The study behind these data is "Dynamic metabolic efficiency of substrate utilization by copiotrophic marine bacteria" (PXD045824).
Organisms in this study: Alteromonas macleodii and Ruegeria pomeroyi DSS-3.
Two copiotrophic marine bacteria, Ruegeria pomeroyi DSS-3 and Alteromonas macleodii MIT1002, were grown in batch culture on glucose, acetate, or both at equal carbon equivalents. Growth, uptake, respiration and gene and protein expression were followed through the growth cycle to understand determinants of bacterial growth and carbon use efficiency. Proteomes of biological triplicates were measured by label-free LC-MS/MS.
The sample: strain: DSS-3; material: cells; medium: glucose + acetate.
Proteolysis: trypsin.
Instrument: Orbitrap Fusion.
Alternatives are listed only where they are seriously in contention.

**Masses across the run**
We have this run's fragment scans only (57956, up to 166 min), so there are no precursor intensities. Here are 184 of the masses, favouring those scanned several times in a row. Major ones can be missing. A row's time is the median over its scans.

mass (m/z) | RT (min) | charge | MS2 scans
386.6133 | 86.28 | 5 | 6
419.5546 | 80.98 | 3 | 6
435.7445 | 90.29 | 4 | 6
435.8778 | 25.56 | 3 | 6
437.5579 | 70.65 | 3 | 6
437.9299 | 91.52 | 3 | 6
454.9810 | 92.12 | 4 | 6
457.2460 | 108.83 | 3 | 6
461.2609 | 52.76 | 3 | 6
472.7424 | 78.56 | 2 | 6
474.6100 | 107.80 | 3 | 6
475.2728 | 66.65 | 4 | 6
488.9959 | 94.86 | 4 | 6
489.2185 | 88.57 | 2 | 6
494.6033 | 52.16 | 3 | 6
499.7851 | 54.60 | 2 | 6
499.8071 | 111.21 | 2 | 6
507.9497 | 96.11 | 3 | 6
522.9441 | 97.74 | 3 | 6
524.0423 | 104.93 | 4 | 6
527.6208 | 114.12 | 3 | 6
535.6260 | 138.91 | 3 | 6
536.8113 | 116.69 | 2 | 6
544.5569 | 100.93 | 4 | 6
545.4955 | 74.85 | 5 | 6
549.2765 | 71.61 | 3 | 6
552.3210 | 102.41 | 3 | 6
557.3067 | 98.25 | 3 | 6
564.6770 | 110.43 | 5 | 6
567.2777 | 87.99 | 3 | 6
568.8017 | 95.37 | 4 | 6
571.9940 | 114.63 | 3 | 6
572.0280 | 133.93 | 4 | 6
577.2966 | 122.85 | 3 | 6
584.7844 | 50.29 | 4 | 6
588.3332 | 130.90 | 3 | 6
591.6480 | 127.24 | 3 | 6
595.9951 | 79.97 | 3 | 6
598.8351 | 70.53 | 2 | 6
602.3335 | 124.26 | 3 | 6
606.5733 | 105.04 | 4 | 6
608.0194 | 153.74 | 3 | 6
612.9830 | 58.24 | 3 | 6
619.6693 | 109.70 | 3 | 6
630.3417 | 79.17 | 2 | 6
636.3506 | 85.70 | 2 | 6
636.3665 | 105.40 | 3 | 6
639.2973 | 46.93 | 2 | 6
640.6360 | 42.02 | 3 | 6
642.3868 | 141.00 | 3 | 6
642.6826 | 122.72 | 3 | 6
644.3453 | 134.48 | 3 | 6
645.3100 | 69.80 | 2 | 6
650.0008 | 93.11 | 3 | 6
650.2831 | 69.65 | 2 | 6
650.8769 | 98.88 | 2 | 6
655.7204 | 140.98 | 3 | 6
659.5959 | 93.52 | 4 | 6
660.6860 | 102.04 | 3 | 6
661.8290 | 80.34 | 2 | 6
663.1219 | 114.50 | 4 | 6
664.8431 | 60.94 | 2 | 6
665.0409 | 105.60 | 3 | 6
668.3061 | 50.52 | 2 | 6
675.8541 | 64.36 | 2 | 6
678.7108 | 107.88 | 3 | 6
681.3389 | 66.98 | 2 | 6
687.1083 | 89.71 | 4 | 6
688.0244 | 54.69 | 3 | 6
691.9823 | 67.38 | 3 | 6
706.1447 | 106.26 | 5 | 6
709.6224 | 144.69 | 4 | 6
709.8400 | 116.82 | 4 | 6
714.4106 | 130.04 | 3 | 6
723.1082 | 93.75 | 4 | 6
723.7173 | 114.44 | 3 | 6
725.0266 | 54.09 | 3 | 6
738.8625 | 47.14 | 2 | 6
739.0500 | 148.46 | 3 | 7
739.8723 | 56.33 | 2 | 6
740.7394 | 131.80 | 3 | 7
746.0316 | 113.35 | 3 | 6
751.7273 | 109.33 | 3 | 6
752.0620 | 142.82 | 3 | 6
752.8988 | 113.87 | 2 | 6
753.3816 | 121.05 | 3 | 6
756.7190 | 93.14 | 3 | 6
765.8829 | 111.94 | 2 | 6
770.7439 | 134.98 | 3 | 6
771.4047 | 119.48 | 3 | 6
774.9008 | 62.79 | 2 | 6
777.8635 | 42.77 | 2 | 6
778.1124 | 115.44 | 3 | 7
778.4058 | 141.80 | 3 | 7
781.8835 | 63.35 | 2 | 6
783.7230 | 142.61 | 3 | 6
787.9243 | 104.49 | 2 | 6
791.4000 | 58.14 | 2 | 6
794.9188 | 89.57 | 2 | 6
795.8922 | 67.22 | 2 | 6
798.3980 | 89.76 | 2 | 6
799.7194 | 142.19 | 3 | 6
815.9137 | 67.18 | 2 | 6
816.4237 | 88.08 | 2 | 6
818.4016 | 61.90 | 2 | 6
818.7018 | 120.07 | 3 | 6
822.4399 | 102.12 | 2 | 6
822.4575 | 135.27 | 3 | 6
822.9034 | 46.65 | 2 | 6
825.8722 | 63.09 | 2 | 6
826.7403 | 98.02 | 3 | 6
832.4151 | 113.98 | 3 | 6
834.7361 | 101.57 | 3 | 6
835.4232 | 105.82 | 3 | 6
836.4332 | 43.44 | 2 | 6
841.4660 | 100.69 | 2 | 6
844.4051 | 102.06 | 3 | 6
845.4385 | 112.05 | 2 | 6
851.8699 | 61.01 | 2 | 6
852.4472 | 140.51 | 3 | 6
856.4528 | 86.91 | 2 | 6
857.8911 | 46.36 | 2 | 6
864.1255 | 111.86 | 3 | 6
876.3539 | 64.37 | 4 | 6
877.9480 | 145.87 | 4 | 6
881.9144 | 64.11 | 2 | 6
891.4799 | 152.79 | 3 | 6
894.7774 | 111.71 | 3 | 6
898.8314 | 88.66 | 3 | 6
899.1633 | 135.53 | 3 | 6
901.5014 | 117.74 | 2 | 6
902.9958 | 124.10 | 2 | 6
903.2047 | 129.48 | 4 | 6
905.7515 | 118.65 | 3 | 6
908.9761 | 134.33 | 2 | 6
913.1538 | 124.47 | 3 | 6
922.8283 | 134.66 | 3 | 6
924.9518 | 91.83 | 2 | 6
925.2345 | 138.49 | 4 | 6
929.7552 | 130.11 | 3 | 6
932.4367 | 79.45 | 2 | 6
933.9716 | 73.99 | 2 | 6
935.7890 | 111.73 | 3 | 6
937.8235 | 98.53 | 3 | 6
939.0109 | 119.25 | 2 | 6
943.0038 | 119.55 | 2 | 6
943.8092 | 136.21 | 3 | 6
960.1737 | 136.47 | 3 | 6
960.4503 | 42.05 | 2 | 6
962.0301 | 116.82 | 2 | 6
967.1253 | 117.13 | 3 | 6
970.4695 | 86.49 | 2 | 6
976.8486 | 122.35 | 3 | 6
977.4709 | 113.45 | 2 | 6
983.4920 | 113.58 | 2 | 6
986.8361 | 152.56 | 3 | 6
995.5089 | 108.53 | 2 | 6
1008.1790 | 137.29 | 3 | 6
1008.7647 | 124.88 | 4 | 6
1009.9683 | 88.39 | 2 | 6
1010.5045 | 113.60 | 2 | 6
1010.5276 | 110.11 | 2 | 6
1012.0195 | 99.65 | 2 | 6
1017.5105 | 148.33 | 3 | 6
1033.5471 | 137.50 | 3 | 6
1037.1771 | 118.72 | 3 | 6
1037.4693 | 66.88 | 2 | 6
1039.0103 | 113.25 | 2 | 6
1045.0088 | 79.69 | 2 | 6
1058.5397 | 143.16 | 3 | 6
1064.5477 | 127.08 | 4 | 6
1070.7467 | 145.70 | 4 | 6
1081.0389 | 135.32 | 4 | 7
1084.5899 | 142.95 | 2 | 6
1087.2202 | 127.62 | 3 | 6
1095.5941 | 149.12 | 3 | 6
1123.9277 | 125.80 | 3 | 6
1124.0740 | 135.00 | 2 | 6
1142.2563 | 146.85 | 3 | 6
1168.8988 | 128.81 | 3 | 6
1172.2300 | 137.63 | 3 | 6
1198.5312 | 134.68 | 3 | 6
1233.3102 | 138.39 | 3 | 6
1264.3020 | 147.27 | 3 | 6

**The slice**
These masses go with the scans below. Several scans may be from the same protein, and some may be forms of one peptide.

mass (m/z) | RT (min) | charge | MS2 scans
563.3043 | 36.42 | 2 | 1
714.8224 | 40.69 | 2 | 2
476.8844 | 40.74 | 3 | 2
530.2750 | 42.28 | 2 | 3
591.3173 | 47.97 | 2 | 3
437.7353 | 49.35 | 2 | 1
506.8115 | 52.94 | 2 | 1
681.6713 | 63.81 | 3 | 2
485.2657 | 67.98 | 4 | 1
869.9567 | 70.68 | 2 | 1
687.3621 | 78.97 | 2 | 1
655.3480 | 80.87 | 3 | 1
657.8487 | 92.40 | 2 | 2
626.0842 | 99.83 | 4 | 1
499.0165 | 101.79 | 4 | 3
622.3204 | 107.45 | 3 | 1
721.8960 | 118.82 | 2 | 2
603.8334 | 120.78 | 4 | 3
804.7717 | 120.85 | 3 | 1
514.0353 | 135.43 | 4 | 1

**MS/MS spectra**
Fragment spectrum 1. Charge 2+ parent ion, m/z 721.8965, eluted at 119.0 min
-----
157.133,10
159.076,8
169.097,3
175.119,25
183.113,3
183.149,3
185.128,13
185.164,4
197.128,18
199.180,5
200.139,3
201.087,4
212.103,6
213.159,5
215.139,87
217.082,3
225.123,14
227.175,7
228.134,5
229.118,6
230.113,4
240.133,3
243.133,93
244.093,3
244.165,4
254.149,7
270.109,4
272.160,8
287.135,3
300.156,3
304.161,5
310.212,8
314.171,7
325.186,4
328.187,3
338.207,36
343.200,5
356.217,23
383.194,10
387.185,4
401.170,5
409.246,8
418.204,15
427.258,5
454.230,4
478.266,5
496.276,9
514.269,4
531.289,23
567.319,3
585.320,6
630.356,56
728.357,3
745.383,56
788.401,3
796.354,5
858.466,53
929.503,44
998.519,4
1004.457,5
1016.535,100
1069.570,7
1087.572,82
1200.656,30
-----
Candidates:
* ELLASALDVLNER (0.99)
Fragment assignments:
157.133 → int. LA-CO
159.076 → int. AS
175.119 → y(1)
185.128 → int. LA
185.164 → int. VL-CO
199.180 → int. LL-CO
200.139 → int. LN-CO
212.103 → int. ASA-H2O
213.159 → int. VL
215.139 → a(2)
225.123 → b(2)-H2O
227.175 → int. LL
228.134 → int. LN
229.118 → int. LD
230.113 → int. ASA
243.133 → b(2)
244.093 → int. NE
254.149 → int. LAS-H2O
272.160 → int. LAS
287.135 → y(2)-NH3
300.156 → int. ALD
304.161 → y(2)
328.187 → int. LDV
338.207 → b(3)-H2O
343.200 → int. LASA
356.217 → b(3)
387.185 → int. SALD
409.246 → b(4)-H2O
418.204 → y(3)
427.258 → b(4)
496.276 → b(5)-H2O
531.289 → y(4)
567.319 → b(6)-H2O
585.320 → b(6)
630.356 → y(5)
728.357 → y(6)-NH3
745.383 → y(6)
858.466 → y(7)
929.503 → y(8)
998.519 → y(9)-H2O
1016.535 → y(9)
1069.570 → y(10)-H2O
1087.572 → y(10)
1200.656 → y(11)

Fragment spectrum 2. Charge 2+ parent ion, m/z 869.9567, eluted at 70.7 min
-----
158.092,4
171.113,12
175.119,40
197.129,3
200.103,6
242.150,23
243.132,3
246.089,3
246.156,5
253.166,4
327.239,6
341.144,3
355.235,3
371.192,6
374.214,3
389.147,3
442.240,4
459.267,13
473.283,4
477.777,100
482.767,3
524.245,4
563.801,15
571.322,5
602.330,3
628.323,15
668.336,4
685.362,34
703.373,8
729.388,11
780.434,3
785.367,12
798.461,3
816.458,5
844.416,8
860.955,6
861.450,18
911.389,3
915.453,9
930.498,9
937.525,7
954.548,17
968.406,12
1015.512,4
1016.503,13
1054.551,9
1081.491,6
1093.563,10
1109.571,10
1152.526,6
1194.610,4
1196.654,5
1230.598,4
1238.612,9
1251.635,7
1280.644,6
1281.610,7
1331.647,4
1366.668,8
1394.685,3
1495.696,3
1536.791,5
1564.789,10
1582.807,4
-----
Candidates:
* IGALEEGDLRPENVAR (0.99)
Fragment assignments:
158.092 → y(1)-NH3
171.113 → b(2)
175.119 → y(1)
242.150 → b(3)
243.132 → int. LE
246.156 → y(2)
327.239 → a(4)
341.144 → int. PEN
355.235 → b(4)
371.192 → int. GALE
442.240 → y(4)-NH3
459.267 → y(4)
477.777 → y(8)^2+
563.801 → y(10)^2+
628.323 → y(11)^2+
668.336 → y(6)-NH3
685.362 → y(6)
785.367 → b(8)
860.955 → precursor-H2O^2+
861.450 → precursor-NH3^2+
937.525 → y(8)-NH3
954.548 → y(8)
1054.551 → b(10)
1109.571 → y(10)-NH3
1238.612 → y(11)-NH3
1280.644 → b(12)
1366.668 → y(12)-H2O
1394.685 → b(13)
1536.791 → a(15)
1564.789 → b(15)
Probable second peptide in the scan: MNEDGTYNLTEVQAR (2+), giving b(2) 246.089, y(3) 374.214, y(4) 473.283, y(6) 703.373, y(7) 816.458, y(8) 930.498, y(9) 1093.563, y(10) 1194.610, y(11) 1251.635, y(13) 1495.696

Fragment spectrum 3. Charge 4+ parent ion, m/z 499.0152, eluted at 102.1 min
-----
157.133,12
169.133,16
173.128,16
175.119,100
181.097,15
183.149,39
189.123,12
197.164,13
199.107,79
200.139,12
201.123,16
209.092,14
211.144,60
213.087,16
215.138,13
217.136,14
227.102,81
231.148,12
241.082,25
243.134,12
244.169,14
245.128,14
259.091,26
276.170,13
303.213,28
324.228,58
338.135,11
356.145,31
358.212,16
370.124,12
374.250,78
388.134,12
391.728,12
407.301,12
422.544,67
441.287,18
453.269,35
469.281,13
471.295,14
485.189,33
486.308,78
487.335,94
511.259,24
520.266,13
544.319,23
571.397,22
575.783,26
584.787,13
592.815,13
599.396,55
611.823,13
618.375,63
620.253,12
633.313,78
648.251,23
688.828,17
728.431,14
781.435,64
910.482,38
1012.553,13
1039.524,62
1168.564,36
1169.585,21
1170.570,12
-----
Candidates:
* KFPLLEPEEEYMLAKR (0.99)
Fragment assignments:
175.119 → y(1)
183.149 → int. PL-CO
199.107 → int. EP-CO
200.139 → int. AK
209.092 → int. EP-H2O
211.144 → int. PL
215.138 → int. LE-CO
217.136 → int. FP-CO
227.102 → int. EP
241.082 → int. EE-H2O
243.134 → int. LE
244.169 → y(4)^2+
245.128 → int. FP
259.091 → int. EE
276.170 → b(2)
303.213 → y(2)
324.228 → int. PLL
338.135 → int. EPE-H2O
356.145 → int. EPE
358.212 → int. FPL
370.124 → int. EEE-H2O
374.250 → y(3)
388.134 → int. EEE
422.544 → y(10)^3+
453.269 → int. PLLE
469.281 → b(4)-NH3
471.295 → int. FPLL
485.189 → int. EPEE
486.308 → b(4)
487.335 → y(4)
511.259 → y(8)-H2O^2+
520.266 → y(8)^2+
571.397 → a(5)
575.783 → y(9)-H2O^2+
584.787 → y(9)^2+
599.396 → b(5)
618.375 → y(5)
633.313 → y(10)^2+
648.251 → int. PEEEY
688.828 → y(11)-H2O^2+
728.431 → b(6)
781.435 → y(6)
910.482 → y(7)
1039.524 → y(8)
1168.564 → y(9)

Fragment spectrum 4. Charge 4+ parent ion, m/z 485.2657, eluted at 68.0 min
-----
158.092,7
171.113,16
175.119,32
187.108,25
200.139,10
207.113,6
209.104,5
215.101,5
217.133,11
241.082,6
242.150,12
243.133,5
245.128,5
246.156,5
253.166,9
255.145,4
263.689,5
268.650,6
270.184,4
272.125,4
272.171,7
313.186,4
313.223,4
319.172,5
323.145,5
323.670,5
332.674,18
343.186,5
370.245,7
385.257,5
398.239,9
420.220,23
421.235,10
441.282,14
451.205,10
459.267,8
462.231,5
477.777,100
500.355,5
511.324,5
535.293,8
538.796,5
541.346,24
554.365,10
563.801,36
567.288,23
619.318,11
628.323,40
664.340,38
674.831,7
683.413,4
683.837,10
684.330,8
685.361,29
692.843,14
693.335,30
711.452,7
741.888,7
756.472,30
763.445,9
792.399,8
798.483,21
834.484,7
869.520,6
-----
Relative to scan 2, this peptide measures about 199.13 Da heavier. The peaks in common include scan 2's y(1), y(2), y(4), y(6), y(8)^2+, y(10)^2+ and y(11)^2+. Shifted by that mass: that scan's b(2) to 370.245 (b(4) here), b(3) to 441.282 (b(5) here), b(4) to 554.365 (b(6) here).
Candidates:
* AKIGALEEGDLRPENVAR (0.99)
Fragment assignments:
158.092 → y(1)-NH3
171.113 → int. IG
175.119 → y(1)
200.139 → b(2)
242.150 → int. IGA
243.133 → int. LE
246.156 → y(2)
313.223 → b(3)
343.186 → y(6)^2+
370.245 → b(4)
421.235 → y(7)^2+
441.282 → b(5)
459.267 → y(4)
462.231 → y(12)^3+
477.777 → y(8)^2+
535.293 → y(9)^2+
554.365 → b(6)
563.801 → y(10)^2+
619.318 → y(11)-H2O^2+
628.323 → y(11)^2+
683.413 → b(7)
683.837 → y(12)-H2O^2+
684.330 → y(12)-NH3^2+
685.361 → y(6)
692.843 → y(12)^2+
Probable second peptide in the scan: AGGHQIEVPFTSGR (3+), giving y(3) 319.172, b(4) 323.145, y(4) 420.220, b(5) 451.205, y(5) 567.288, y(6) 664.340, b(7) 693.335, b(8) 792.399

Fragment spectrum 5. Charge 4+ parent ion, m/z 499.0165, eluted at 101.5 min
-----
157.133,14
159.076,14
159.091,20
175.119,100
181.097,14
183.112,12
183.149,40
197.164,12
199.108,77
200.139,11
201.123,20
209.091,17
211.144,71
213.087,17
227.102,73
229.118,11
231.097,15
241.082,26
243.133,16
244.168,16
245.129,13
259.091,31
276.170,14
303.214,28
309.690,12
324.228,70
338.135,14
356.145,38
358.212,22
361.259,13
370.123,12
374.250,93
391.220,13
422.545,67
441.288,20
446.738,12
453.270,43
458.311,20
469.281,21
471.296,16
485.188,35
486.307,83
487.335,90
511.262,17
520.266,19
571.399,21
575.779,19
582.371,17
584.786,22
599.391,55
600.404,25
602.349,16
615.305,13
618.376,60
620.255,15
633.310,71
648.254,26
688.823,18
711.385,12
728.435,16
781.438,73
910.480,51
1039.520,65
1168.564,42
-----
The same precursor as scan 3. The peaks in common include that scan's y(6), y(7), y(8), y(8)^2+, y(9), y(9)^2+, y(10)^2+ and y(10)^3+.
Candidates:
* KFPLLEPEEEYMLAKR (0.99)
Fragment assignments:
175.119 → y(1)
183.149 → int. PL-CO
199.108 → int. EP-CO
200.139 → int. AK
209.091 → int. EP-H2O
211.144 → int. PL
227.102 → int. EP
231.097 → int. EE-CO
241.082 → int. EE-H2O
243.133 → int. LE
244.168 → y(4)^2+
245.129 → int. FP
259.091 → int. EE
276.170 → b(2)
303.214 → y(2)
309.690 → y(5)^2+
324.228 → int. PLL
338.135 → int. EPE-H2O
356.145 → int. EPE
358.212 → int. FPL
374.250 → y(3)
391.220 → y(6)^2+
422.545 → y(10)^3+
446.738 → y(7)-H2O^2+
453.270 → int. PLLE
458.311 → a(4)
469.281 → b(4)-NH3
471.296 → int. FPLL
485.188 → int. EPEE
486.307 → b(4)
487.335 → y(4)
511.262 → y(8)-H2O^2+
520.266 → y(8)^2+
571.399 → a(5)
575.779 → y(9)-H2O^2+
584.786 → y(9)^2+
599.391 → b(5)
618.376 → y(5)
633.310 → y(10)^2+
648.254 → int. PEEEY
688.823 → y(11)-H2O^2+
728.435 → b(6)
781.438 → y(6)
910.480 → y(7)
1039.520 → y(8)
1168.564 → y(9)

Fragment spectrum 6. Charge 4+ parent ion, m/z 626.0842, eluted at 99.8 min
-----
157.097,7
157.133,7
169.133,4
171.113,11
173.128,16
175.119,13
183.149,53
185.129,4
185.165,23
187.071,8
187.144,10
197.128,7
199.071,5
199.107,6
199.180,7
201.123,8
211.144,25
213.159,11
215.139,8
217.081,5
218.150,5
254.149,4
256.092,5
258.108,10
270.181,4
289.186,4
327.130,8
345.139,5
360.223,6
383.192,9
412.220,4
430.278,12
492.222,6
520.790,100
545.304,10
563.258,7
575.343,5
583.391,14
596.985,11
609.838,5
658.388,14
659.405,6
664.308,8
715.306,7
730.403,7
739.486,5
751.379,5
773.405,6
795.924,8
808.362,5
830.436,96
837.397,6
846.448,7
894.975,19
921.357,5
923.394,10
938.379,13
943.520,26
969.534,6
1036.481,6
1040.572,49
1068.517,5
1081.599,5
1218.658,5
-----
Candidates:
* AGESIGVVPTMGALHDGHLSLVAAAK (0.90)
Fragment assignments:
201.123 → y(2)-NH3
218.150 → y(2)
258.108 → b(3)
289.186 → y(3)
327.130 → b(4)-H2O
345.139 → b(4)
360.223 → y(4)
596.985 → y(18)^3+
609.838 → y(12)^2+
659.405 → y(7)
730.403 → y(15)^2+
795.924 → y(16)^2+
846.448 → y(17)^2+
894.975 → y(18)^2+
1081.599 → y(11)
1218.658 → y(12)

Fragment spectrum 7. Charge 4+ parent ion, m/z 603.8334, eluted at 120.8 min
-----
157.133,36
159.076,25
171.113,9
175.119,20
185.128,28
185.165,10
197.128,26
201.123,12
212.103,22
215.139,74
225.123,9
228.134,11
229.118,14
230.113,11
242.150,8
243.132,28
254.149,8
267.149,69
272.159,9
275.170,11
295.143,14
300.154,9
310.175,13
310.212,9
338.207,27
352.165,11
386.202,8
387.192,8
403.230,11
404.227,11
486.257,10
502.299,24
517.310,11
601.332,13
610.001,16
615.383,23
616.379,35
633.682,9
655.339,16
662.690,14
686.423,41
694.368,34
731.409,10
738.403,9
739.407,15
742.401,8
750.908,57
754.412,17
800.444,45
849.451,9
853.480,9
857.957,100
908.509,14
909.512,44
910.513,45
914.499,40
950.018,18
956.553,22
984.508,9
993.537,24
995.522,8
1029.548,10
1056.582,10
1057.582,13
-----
Candidates:
* ELLASALDVLNEREKDVLTQR (0.99)
Fragment assignments:
157.133 → int. LA-CO
159.076 → int. AS
175.119 → y(1)
185.128 → int. LA
201.123 → int. LD-CO
212.103 → int. TQ-H2O
215.139 → a(2)
225.123 → b(2)-H2O
228.134 → int. LN
229.118 → int. LD
230.113 → int. TQ
243.132 → b(2)
254.149 → int. LAS-H2O
272.159 → int. LAS
300.154 → int. ALD
338.207 → b(3)-H2O
404.227 → y(3)
486.257 → y(8)-NH3^2+
517.310 → y(4)
610.001 → y(15)^3+
616.379 → y(5)
633.682 → y(16)^3+
662.690 → y(17)^3+
694.368 → y(11)^2+
731.409 → y(6)
742.401 → y(12)-NH3^2+
750.908 → y(12)^2+
800.444 → y(13)^2+
849.451 → y(14)-NH3^2+
857.957 → y(14)^2+
914.499 → y(15)^2+
950.018 → y(16)^2+
993.537 → y(17)^2+

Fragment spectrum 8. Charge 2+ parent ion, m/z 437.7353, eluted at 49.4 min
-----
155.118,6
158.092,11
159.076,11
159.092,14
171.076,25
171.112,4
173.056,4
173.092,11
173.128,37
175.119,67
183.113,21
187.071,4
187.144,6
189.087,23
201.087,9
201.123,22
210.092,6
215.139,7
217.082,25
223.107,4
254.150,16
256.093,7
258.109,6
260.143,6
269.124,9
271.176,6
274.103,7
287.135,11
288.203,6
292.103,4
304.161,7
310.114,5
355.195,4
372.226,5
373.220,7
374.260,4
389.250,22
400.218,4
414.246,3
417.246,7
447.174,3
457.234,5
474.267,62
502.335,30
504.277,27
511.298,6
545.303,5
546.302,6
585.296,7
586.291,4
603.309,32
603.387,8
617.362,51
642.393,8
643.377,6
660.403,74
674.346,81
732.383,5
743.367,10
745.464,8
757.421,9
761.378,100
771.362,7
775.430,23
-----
Candidates:
* LSAEGLER (0.99)
Fragment assignments:
158.092 → y(1)-NH3
159.076 → int. SA
171.112 → int. GL
173.092 → int. AE-CO
173.128 → a(2)
175.119 → y(1)
183.113 → b(2)-H2O
187.071 → int. EG
201.087 → int. AE
201.123 → b(2)
254.150 → b(3)-H2O
258.109 → int. AEG
287.135 → y(2)-NH3
304.161 → y(2)
400.218 → y(3)-NH3
417.246 → y(3)
474.267 → y(4)
585.296 → y(5)-H2O
603.309 → y(5)
674.346 → y(6)
743.367 → y(7)-H2O
761.378 → y(7)

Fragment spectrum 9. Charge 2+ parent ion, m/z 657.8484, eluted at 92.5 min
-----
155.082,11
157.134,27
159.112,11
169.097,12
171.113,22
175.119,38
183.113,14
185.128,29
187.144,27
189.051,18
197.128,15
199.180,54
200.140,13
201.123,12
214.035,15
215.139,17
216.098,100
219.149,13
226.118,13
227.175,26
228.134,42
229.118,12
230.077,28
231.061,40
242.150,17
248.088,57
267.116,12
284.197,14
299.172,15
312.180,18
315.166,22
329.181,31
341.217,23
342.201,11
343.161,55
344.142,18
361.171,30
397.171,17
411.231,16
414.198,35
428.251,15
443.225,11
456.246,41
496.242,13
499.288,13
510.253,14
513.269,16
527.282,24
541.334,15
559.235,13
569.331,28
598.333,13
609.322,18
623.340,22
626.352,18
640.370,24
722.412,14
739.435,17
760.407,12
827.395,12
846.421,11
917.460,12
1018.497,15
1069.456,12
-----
Candidates:
* LIDNIAVSQLND (0.99)
Fragment assignments:
199.180 → a(2)
227.175 → b(2)
230.077 → y(2)-H2O
231.061 → y(2)-NH3
248.088 → y(2)
284.197 → int. IAV
299.172 → int. NIA
315.166 → int. VSQ
329.181 → int. SQL
342.201 → b(3)
343.161 → y(3)-H2O
344.142 → y(3)-NH3
361.171 → y(3)
414.198 → int. DNIA
428.251 → a(4)
443.225 → int. SQLN
456.246 → b(4)
541.334 → a(5)
559.235 → y(5)-NH3
569.331 → b(5)
623.340 → b(6)-NH3
640.370 → b(6)
722.412 → b(7)-NH3
739.435 → b(7)

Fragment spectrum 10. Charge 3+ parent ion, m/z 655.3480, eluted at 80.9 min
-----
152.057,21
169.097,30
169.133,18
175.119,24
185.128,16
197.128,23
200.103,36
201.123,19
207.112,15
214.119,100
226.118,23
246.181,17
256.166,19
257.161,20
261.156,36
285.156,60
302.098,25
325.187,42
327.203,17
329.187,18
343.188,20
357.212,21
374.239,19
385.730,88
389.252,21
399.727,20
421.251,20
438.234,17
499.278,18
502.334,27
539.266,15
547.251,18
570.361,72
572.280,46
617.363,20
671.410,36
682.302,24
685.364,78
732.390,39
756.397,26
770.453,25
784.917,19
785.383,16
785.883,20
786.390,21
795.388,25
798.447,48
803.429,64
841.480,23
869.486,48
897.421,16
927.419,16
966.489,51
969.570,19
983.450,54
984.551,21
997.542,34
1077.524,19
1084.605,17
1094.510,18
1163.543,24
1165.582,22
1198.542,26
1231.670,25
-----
Candidates: none found
Part of the spectrum fits: AAAAIAAGHFDGQITPVQVK (3+), giving b(3) 214.119, y(2) 246.181, b(4) 285.156, y(3) 374.239, y(5) 570.361, y(6) 671.410, y(9) 969.570, y(10) 1084.605, y(11) 1231.670

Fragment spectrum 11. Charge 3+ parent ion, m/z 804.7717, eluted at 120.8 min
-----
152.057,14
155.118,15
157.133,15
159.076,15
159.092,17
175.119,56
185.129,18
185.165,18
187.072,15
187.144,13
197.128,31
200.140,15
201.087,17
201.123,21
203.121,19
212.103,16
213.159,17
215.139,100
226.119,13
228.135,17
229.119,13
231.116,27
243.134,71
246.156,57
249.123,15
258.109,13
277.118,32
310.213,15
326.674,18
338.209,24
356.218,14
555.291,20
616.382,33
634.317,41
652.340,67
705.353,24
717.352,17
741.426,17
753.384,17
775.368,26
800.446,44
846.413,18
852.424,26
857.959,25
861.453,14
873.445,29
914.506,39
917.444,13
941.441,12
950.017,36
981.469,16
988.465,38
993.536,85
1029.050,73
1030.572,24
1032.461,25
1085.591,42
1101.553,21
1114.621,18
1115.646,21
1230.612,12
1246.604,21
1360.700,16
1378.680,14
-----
The same neutral mass as scan 7, in a different charge state and at about the same time. Recurring here: that scan's b(2), y(1), y(5), y(13)^2+, y(14)^2+, y(15)^2+, y(16)^2+ and y(17)^2+.
Candidates:
* ELLASALDVLNEREKDVLTQR (0.90)
Fragment assignments:
175.119 → y(1)
215.139 → a(2)
243.134 → b(2)
338.209 → b(3)-H2O
356.218 → b(3)
616.382 → y(5)
800.446 → y(13)^2+
857.959 → y(14)^2+
914.506 → y(15)^2+
950.017 → y(16)^2+
993.536 → y(17)^2+
1029.050 → y(18)^2+
1085.591 → y(19)^2+

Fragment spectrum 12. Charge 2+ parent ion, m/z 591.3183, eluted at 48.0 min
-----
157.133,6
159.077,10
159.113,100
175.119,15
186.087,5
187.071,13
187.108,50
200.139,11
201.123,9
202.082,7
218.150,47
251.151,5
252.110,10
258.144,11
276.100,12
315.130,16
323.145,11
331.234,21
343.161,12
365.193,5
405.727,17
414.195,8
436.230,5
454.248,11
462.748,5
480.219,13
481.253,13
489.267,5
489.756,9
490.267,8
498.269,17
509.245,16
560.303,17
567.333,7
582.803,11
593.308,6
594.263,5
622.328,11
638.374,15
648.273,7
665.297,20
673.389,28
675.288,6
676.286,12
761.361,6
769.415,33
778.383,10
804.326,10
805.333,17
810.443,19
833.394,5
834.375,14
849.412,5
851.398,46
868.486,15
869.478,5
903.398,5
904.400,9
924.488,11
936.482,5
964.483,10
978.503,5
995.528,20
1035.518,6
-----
Candidates:
* SVANHLNDIAK (0.99)
Fragment assignments:
159.113 → a(2)
186.087 → int. AN
187.108 → b(2)
200.139 → y(2)-H2O
201.123 → y(2)-NH3
218.150 → y(2)
251.151 → int. HL
252.110 → int. NH
258.144 → b(3)
323.145 → int. ANH
331.234 → y(3)
343.161 → int. LND
365.193 → int. NHL
405.727 → y(7)^2+
414.195 → int. NDIA
436.230 → int. ANHL
462.748 → y(8)^2+
480.219 → int. HLND
481.253 → a(5)
489.267 → y(9)-H2O^2+
489.756 → y(9)-NH3^2+
498.269 → y(9)^2+
509.245 → b(5)
560.303 → y(5)
582.803 → precursor-NH3^2+
622.328 → b(6)
673.389 → y(6)
810.443 → y(7)
833.394 → b(8)-H2O
834.375 → b(8)-NH3
851.398 → b(8)
924.488 → y(8)
936.482 → a(9)
964.483 → b(9)
978.503 → y(9)-NH3
995.528 → y(9)
1035.518 → b(10)

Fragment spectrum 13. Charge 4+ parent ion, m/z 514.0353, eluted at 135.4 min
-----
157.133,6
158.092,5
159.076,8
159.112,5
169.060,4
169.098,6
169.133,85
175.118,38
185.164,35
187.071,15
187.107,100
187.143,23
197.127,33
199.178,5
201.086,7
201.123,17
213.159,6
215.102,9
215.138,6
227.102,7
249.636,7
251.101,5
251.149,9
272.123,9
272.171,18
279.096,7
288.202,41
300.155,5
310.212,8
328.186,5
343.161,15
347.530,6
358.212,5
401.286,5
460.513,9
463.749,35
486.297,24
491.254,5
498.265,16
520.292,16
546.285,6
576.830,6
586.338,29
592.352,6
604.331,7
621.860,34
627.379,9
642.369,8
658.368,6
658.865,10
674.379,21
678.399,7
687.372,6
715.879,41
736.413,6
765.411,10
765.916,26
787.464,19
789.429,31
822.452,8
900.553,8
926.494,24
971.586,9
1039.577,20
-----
Candidates:
* DVPVLVDYILHFQRPGGK (0.99)
Fragment assignments:
187.107 → a(2)
215.102 → b(2)
310.212 → int. PVL
328.186 → int. LVD
358.212 → y(4)
460.513 → y(16)^4+
463.749 → y(8)^2+
520.292 → y(9)^2+
576.830 → y(10)^2+
642.369 → y(6)
658.368 → y(11)^2+
658.865 → y(11)^2+ 13C
687.372 → int. PVLVDY
715.879 → y(12)^2+
765.411 → y(13)^2+
789.429 → y(7)
926.494 → y(8)
1039.577 → y(9)

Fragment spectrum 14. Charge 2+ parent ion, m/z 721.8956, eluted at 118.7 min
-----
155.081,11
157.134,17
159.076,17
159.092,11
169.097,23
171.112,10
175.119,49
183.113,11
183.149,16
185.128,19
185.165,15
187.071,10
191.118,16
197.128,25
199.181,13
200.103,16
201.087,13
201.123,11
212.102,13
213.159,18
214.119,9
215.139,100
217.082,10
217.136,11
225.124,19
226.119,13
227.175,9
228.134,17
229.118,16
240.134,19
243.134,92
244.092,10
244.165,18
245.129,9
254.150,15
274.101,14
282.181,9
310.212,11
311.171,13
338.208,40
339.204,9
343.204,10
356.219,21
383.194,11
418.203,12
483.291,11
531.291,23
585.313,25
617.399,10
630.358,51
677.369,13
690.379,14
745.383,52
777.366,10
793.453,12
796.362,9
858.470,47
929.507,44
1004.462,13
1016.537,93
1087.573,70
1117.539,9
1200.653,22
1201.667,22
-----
Same precursor as scan 1 and at about the same time. Shared peaks include that scan's y(4), y(5), y(6), y(7), y(8), y(9), y(10) and y(11).
Candidates:
* ELLASALDVLNER (0.99)
Fragment assignments:
157.134 → int. LA-CO
159.076 → int. AS
175.119 → y(1)
185.128 → int. LA
185.165 → int. VL-CO
199.181 → int. LL-CO
201.123 → int. LD-CO
213.159 → int. VL
215.139 → a(2)
225.124 → b(2)-H2O
227.175 → int. LL
228.134 → int. LN
229.118 → int. LD
243.134 → b(2)
244.092 → int. NE
338.208 → b(3)-H2O
356.219 → b(3)
418.203 → y(3)
531.291 → y(4)
630.358 → y(5)
745.383 → y(6)
858.470 → y(7)
929.507 → y(8)
1016.537 → y(9)
1087.573 → y(10)
1200.653 → y(11)
1201.667 → y(11) 13C

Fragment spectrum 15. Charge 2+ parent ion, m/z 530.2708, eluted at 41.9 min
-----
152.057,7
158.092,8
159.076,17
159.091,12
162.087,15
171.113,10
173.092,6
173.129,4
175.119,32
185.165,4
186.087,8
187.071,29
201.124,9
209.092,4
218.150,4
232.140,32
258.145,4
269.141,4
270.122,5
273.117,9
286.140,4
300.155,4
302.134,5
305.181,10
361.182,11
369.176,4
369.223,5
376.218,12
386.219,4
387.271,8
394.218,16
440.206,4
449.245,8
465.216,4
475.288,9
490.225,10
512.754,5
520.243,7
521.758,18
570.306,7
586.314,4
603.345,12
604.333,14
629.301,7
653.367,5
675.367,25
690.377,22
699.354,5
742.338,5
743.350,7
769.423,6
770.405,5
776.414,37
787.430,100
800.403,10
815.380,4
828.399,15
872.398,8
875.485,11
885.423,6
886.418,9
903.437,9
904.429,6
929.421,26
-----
Candidates:
* LGGWREEGR (0.90)
Fragment assignments:
158.092 → y(1)-NH3
159.091 → Imm-W
171.113 → b(2)
175.119 → y(1)
232.140 → y(2)
361.182 → y(3)
465.216 → y(8)-NH3^2+
490.225 → y(4)
521.758 → precursor-NH3^2+
629.301 → y(5)-NH3
699.354 → b(6)
800.403 → a(7)
815.380 → y(6)-NH3
828.399 → b(7)
872.398 → y(7)-NH3
885.423 → b(8)
929.421 → y(8)-NH3
Probable second peptide in the scan: SGQPSSELVR (2+), giving b(3) 273.117, y(3) 387.271, y(5) 603.345, y(6) 690.377, y(7) 787.430

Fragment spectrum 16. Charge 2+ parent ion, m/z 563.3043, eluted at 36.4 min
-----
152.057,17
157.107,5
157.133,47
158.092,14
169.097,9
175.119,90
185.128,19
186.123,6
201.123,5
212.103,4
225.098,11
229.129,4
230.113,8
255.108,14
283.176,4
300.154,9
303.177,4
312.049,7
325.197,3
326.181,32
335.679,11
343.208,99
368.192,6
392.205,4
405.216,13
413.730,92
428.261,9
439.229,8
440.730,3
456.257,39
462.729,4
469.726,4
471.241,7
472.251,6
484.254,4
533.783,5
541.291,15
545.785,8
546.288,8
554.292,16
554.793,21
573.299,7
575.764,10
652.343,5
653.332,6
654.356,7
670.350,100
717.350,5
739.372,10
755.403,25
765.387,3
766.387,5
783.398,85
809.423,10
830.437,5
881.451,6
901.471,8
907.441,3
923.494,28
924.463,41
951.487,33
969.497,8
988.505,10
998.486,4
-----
Candidates:
* ALDRPTEPAR (0.99)
Fragment assignments:
157.107 → y(1)-H2O
157.133 → a(2)
158.092 → y(1)-NH3
169.097 → int. PA
175.119 → y(1)
185.128 → b(2)
229.129 → y(2)-NH3
300.154 → b(3)
325.197 → y(3)-H2O
326.181 → y(3)-NH3
335.679 → y(6)^2+
343.208 → y(3)
392.205 → b(7)^2+
405.216 → y(7)-NH3^2+
413.730 → y(7)^2+
428.261 → a(4)
439.229 → b(4)-NH3
440.730 → b(8)^2+
456.257 → b(4)
462.729 → y(8)-NH3^2+
471.241 → y(8)^2+
472.251 → y(4)
484.254 → int. RPTE
554.793 → precursor-NH3^2+
573.299 → y(5)
652.343 → y(6)-H2O
654.356 → b(6)
670.350 → y(6)
755.403 → a(7)
765.387 → b(7)-H2O
783.398 → b(7)
809.423 → y(7)-NH3
923.494 → a(9)
951.487 → b(9)

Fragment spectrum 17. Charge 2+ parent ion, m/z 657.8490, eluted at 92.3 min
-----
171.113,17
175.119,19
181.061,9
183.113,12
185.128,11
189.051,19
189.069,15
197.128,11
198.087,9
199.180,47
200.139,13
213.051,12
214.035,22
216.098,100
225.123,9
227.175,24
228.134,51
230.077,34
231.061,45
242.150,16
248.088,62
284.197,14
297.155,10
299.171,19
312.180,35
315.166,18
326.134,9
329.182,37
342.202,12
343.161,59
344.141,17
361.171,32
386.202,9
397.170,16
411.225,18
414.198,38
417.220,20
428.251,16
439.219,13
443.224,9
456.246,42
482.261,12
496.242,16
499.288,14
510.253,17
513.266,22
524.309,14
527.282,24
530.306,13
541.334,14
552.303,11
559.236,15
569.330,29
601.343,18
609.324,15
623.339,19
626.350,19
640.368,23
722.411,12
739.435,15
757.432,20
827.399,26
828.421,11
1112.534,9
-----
Same precursor as scan 9 and at about the same time. Shared peaks include scan 9's b(2), b(3), b(4), b(5), b(6), b(7), y(2) and y(3).
Candidates:
* LIDNIAVSQLND (0.99)
Fragment assignments:
199.180 → a(2)
227.175 → b(2)
230.077 → y(2)-H2O
231.061 → y(2)-NH3
248.088 → y(2)
284.197 → int. IAV
297.155 → int. VSQ-H2O
299.171 → int. NIA
315.166 → int. VSQ
329.182 → int. SQL
342.202 → b(3)
343.161 → y(3)-H2O
344.141 → y(3)-NH3
361.171 → y(3)
386.202 → int. AVSQ
414.198 → int. DNIA
428.251 → a(4)
439.219 → b(4)-NH3
443.224 → int. SQLN
456.246 → b(4)
541.334 → a(5)
552.303 → b(5)-NH3
559.236 → y(5)-NH3
569.330 → b(5)
623.339 → b(6)-NH3
640.368 → b(6)
722.411 → b(7)-NH3
739.435 → b(7)

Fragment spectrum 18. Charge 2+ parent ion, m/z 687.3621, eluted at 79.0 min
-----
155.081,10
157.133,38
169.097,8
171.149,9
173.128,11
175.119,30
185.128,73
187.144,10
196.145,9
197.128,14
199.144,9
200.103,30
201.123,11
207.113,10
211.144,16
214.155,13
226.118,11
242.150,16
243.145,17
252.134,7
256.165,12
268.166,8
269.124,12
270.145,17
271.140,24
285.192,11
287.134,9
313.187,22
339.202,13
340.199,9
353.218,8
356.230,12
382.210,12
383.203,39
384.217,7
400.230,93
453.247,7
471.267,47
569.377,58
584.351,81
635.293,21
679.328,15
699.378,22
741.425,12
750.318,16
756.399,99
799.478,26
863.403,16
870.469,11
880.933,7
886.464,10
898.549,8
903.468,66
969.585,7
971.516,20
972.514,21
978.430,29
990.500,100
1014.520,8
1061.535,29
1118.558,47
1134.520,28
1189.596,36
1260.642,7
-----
Candidates:
* LAAGASFGDLAPGAR (0.99)
Fragment assignments:
155.081 → int. PG
157.133 → a(2)
169.097 → int. AP
175.119 → y(1)
185.128 → b(2)
200.103 → int. AAG
226.118 → int. APG
256.165 → b(3)
271.140 → int. AAGA
285.192 → a(4)
287.134 → int. AGAS
313.187 → b(4)
339.202 → int. LAPG
383.203 → y(4)-NH3
400.230 → y(4)
453.247 → b(6)-H2O
471.267 → y(5)
584.351 → y(6)
699.378 → y(7)
756.399 → y(8)
990.500 → y(10)
1061.535 → y(11)
1118.558 → y(12)
1189.596 → y(13)
1260.642 → y(14)
Probable second peptide in the scan: VSTLTEGDPALLR (2+), giving y(5) 569.377, y(7) 741.425, y(8) 870.469, y(9) 971.516

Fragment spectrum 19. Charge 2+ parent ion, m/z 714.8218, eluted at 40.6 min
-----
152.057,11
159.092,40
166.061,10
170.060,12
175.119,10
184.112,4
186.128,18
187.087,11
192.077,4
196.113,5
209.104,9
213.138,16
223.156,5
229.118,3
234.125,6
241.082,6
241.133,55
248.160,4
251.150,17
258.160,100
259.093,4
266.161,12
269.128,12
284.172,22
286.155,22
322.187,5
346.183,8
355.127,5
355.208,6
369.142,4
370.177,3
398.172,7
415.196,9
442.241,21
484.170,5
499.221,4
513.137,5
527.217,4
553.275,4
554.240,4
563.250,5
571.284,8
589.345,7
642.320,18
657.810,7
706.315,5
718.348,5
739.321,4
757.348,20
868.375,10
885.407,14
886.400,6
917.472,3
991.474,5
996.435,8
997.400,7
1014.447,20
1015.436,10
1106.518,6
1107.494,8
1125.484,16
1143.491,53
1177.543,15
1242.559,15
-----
Candidates:
* WVEEQDAESAHK (0.99)
Fragment assignments:
159.092 → Imm-W
209.104 → int. AH
229.118 → int. VE
241.082 → int. EE-H2O
258.160 → a(2)
259.093 → int. EE
266.161 → y(2)-H2O
284.172 → y(2)
286.155 → b(2)
355.208 → y(3)
415.196 → b(3)
442.241 → y(4)
553.275 → y(5)-H2O
571.284 → y(5)
642.320 → y(6)
706.315 → precursor-NH3^2+
757.348 → y(7)
868.375 → y(8)-NH3
885.407 → y(8)
996.435 → y(9)-H2O
1014.447 → y(9)
1125.484 → y(10)-H2O
1143.491 → y(10)
1242.559 → y(11)
Probable second peptide in the scan: IHADSSVSVADNGR (2+), giving y(1) 175.119, b(2) 251.150, b(3) 322.187, y(3) 346.183, y(7) 718.348, y(10) 991.474, y(12) 1177.543

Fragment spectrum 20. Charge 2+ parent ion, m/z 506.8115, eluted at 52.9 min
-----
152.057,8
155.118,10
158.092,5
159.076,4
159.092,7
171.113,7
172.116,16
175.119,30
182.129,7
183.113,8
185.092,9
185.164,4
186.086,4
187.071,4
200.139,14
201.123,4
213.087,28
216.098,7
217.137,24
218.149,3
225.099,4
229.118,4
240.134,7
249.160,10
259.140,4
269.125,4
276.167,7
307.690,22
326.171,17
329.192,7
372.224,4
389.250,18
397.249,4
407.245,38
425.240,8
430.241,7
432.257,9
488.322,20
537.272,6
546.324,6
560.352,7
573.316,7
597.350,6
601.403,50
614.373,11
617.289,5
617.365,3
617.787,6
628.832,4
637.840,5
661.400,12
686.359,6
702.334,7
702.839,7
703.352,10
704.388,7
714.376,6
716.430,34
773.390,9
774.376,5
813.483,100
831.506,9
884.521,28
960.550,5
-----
Candidates:
* KAPDLVLTR (0.99)
Fragment assignments:
158.092 → y(1)-NH3
175.119 → y(1)
182.129 → b(2)-H2O
183.113 → b(2)-NH3
185.092 → int. PD-CO
200.139 → b(2)
201.123 → int. DL-CO
213.087 → int. PD
229.118 → int. DL
259.140 → y(2)-NH3
276.167 → y(2)
326.171 → int. PDL
372.224 → y(3)-NH3
389.250 → y(3)
407.245 → y(7)^2+
425.240 → int. PDLV
488.322 → y(4)
601.403 → y(5)
716.430 → y(6)
813.483 → y(7)
884.521 → y(8)

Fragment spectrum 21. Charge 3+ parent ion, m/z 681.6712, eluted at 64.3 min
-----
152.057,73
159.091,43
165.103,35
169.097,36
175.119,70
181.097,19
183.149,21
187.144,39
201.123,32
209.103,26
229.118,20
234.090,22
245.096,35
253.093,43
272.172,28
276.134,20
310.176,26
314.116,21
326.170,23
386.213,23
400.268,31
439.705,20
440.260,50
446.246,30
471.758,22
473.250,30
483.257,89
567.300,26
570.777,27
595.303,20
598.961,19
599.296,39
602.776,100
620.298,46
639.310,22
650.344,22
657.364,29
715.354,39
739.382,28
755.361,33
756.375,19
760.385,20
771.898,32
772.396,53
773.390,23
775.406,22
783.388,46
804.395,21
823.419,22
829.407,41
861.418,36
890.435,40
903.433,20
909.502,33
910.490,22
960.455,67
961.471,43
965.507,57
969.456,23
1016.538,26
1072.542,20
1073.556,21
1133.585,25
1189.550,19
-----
Candidates:
* IAHDLGVSEDDVISM[Oxidation]NRR (0.60)
Fragment assignments:
175.119 → y(1)
446.246 → y(7)^2+
620.298 → y(16)^3+
775.406 → b(8)-H2O
829.407 → y(15)-CH4SO^2+
861.418 → y(15)^2+

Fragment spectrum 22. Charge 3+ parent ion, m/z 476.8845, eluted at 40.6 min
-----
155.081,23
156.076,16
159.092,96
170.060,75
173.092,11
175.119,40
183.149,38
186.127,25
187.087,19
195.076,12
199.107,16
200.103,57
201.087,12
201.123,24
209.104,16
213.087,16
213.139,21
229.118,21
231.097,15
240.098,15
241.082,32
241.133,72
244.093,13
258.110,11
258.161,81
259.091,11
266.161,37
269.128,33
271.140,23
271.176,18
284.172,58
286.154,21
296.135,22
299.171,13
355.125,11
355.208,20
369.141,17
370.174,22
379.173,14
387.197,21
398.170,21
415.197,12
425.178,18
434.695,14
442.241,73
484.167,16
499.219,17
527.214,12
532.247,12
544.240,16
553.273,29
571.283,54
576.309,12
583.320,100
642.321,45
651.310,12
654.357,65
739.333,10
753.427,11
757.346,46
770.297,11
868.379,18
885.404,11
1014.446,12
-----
The same neutral mass as scan 19, at another charge and at about the same time. Shared peaks include that scan's y(2), y(3), y(4), y(5), y(6), y(7), y(8) and y(9).
Candidates:
* WVEEQDAESAHK (0.99)
Fragment assignments:
159.092 → Imm-W
258.161 → a(2)
266.161 → y(2)-H2O
284.172 → y(2)
286.154 → b(2)
296.135 → int. SAH
355.208 → y(3)
370.174 → y(7)-H2O^2+
379.173 → y(7)^2+
415.197 → b(3)
425.178 → int. ESAH
434.695 → y(8)-NH3^2+
442.241 → y(4)
499.219 → y(9)-NH3^2+
544.240 → b(4)
553.273 → y(5)-H2O
571.283 → y(5)
642.321 → y(6)
739.333 → y(7)-H2O
757.346 → y(7)
770.297 → b(6)-NH3
868.379 → y(8)-NH3
885.404 → y(8)
1014.446 → y(9)

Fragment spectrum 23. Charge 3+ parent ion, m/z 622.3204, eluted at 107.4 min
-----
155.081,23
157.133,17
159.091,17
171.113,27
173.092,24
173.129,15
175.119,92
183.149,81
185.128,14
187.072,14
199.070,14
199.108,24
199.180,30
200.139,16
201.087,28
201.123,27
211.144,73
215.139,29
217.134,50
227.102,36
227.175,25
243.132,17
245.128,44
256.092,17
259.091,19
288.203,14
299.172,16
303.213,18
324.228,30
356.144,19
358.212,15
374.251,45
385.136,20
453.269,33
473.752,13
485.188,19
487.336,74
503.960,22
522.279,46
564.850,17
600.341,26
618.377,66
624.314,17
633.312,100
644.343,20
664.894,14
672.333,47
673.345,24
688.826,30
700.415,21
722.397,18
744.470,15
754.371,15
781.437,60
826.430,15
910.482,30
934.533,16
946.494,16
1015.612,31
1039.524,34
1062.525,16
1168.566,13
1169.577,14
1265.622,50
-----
Against scan 3, this peptide measures about 128.09 Da lighter. Recurring here: that scan's y(3), y(4), y(5), y(6), y(7), y(8), y(9) and y(10)^2+. Moved by the same mass: scan 3's b(4) to 358.212 (b(3) here), b(6) to 600.341 (b(5) here).
Candidates:
* FPLLEPEEEYMLAKR (0.99)
Fragment assignments:
157.133 → int. LA-CO
175.119 → y(1)
183.149 → int. PL-CO
185.128 → int. LA
199.108 → int. EP-CO
199.180 → int. LL-CO
200.139 → int. AK
211.144 → int. PL
215.139 → int. LE-CO
217.134 → a(2)
227.102 → int. EP
227.175 → int. LL
243.132 → int. LE
245.128 → b(2)
259.091 → int. EE
303.213 → y(2)
324.228 → int. PLL
356.144 → int. EPE
358.212 → b(3)
374.251 → y(3)
453.269 → int. PLLE
485.188 → int. EPEE
487.336 → y(4)
600.341 → b(5)
618.377 → y(5)
624.314 → y(10)-H2O^2+
633.312 → y(10)^2+
688.826 → y(11)-H2O^2+
754.371 → y(12)^2+
781.437 → y(6)
826.430 → b(7)
910.482 → y(7)
1039.524 → y(8)
1168.566 → y(9)
1169.577 → y(9) 13C
1265.622 → y(10)

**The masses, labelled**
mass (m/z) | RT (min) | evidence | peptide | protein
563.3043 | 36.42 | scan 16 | ALDRPTEPAR | panC
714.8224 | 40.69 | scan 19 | WVEEQDAESAHK | rpoH-2
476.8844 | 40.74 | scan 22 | WVEEQDAESAHK | rpoH-2
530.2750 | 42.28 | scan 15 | LGGWREEGR | DNA alkylation repair enzyme (Q5LQ05)
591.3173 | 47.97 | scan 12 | SVANHLNDIAK | DNA alkylation repair enzyme (Q5LQ05)
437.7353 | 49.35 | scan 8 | LSAEGLER | panC
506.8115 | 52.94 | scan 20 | KAPDLVLTR | DNA alkylation repair enzyme (Q5LQ05)
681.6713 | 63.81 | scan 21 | IAHDLGVSEDDVISM[Oxidation]NRR (uncertain) | rpoH-2, if the peptide is right
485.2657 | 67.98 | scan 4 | AKIGALEEGDLRPENVAR | rpoH-2
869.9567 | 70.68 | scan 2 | IGALEEGDLRPENVAR | rpoH-2
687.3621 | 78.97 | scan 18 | LAAGASFGDLAPGAR | panC
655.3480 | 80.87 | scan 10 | not assigned | -
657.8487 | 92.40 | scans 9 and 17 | LIDNIAVSQLND | panC
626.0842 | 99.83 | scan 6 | AGESIGVVPTMGALHDGHLSLVAAAK | panC
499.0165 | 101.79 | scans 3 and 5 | KFPLLEPEEEYMLAKR | rpoH-2
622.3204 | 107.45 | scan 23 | FPLLEPEEEYMLAKR | rpoH-2
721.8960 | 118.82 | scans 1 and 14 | ELLASALDVLNER | rpoH-2
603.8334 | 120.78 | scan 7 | ELLASALDVLNEREKDVLTQR | rpoH-2
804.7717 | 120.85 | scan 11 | ELLASALDVLNEREKDVLTQR | rpoH-2
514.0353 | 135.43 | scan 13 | DVPVLVDYILHFQRPGGK | DNA alkylation repair enzyme (Q5LQ05)

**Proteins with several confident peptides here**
- Scans 1, 2, 3, 4, 5, 7, 11, 14, 19, 22 and 23: 7 peptides of RNA polymerase sigma factor RpoH (rpoH-2, Q5LTK5). These scans cover residues 25-52, 144-161 and 227-247 of its 298 residues. Scan 21 may belong here too.
- Scans 6, 8, 9, 16, 17 and 18: 5 peptides of Pantothenate synthetase (panC, Q5LWR2). These scans cover residues 22-47, 193-200, 215-229, 253-262 and 274-285 of its 285 residues.
- Scans 12, 13, 15 and 20: 4 peptides of DNA alkylation repair enzyme (SPO2691, Q5LQ05). These scans cover residues 199-227 and 291-308 of its 368 residues.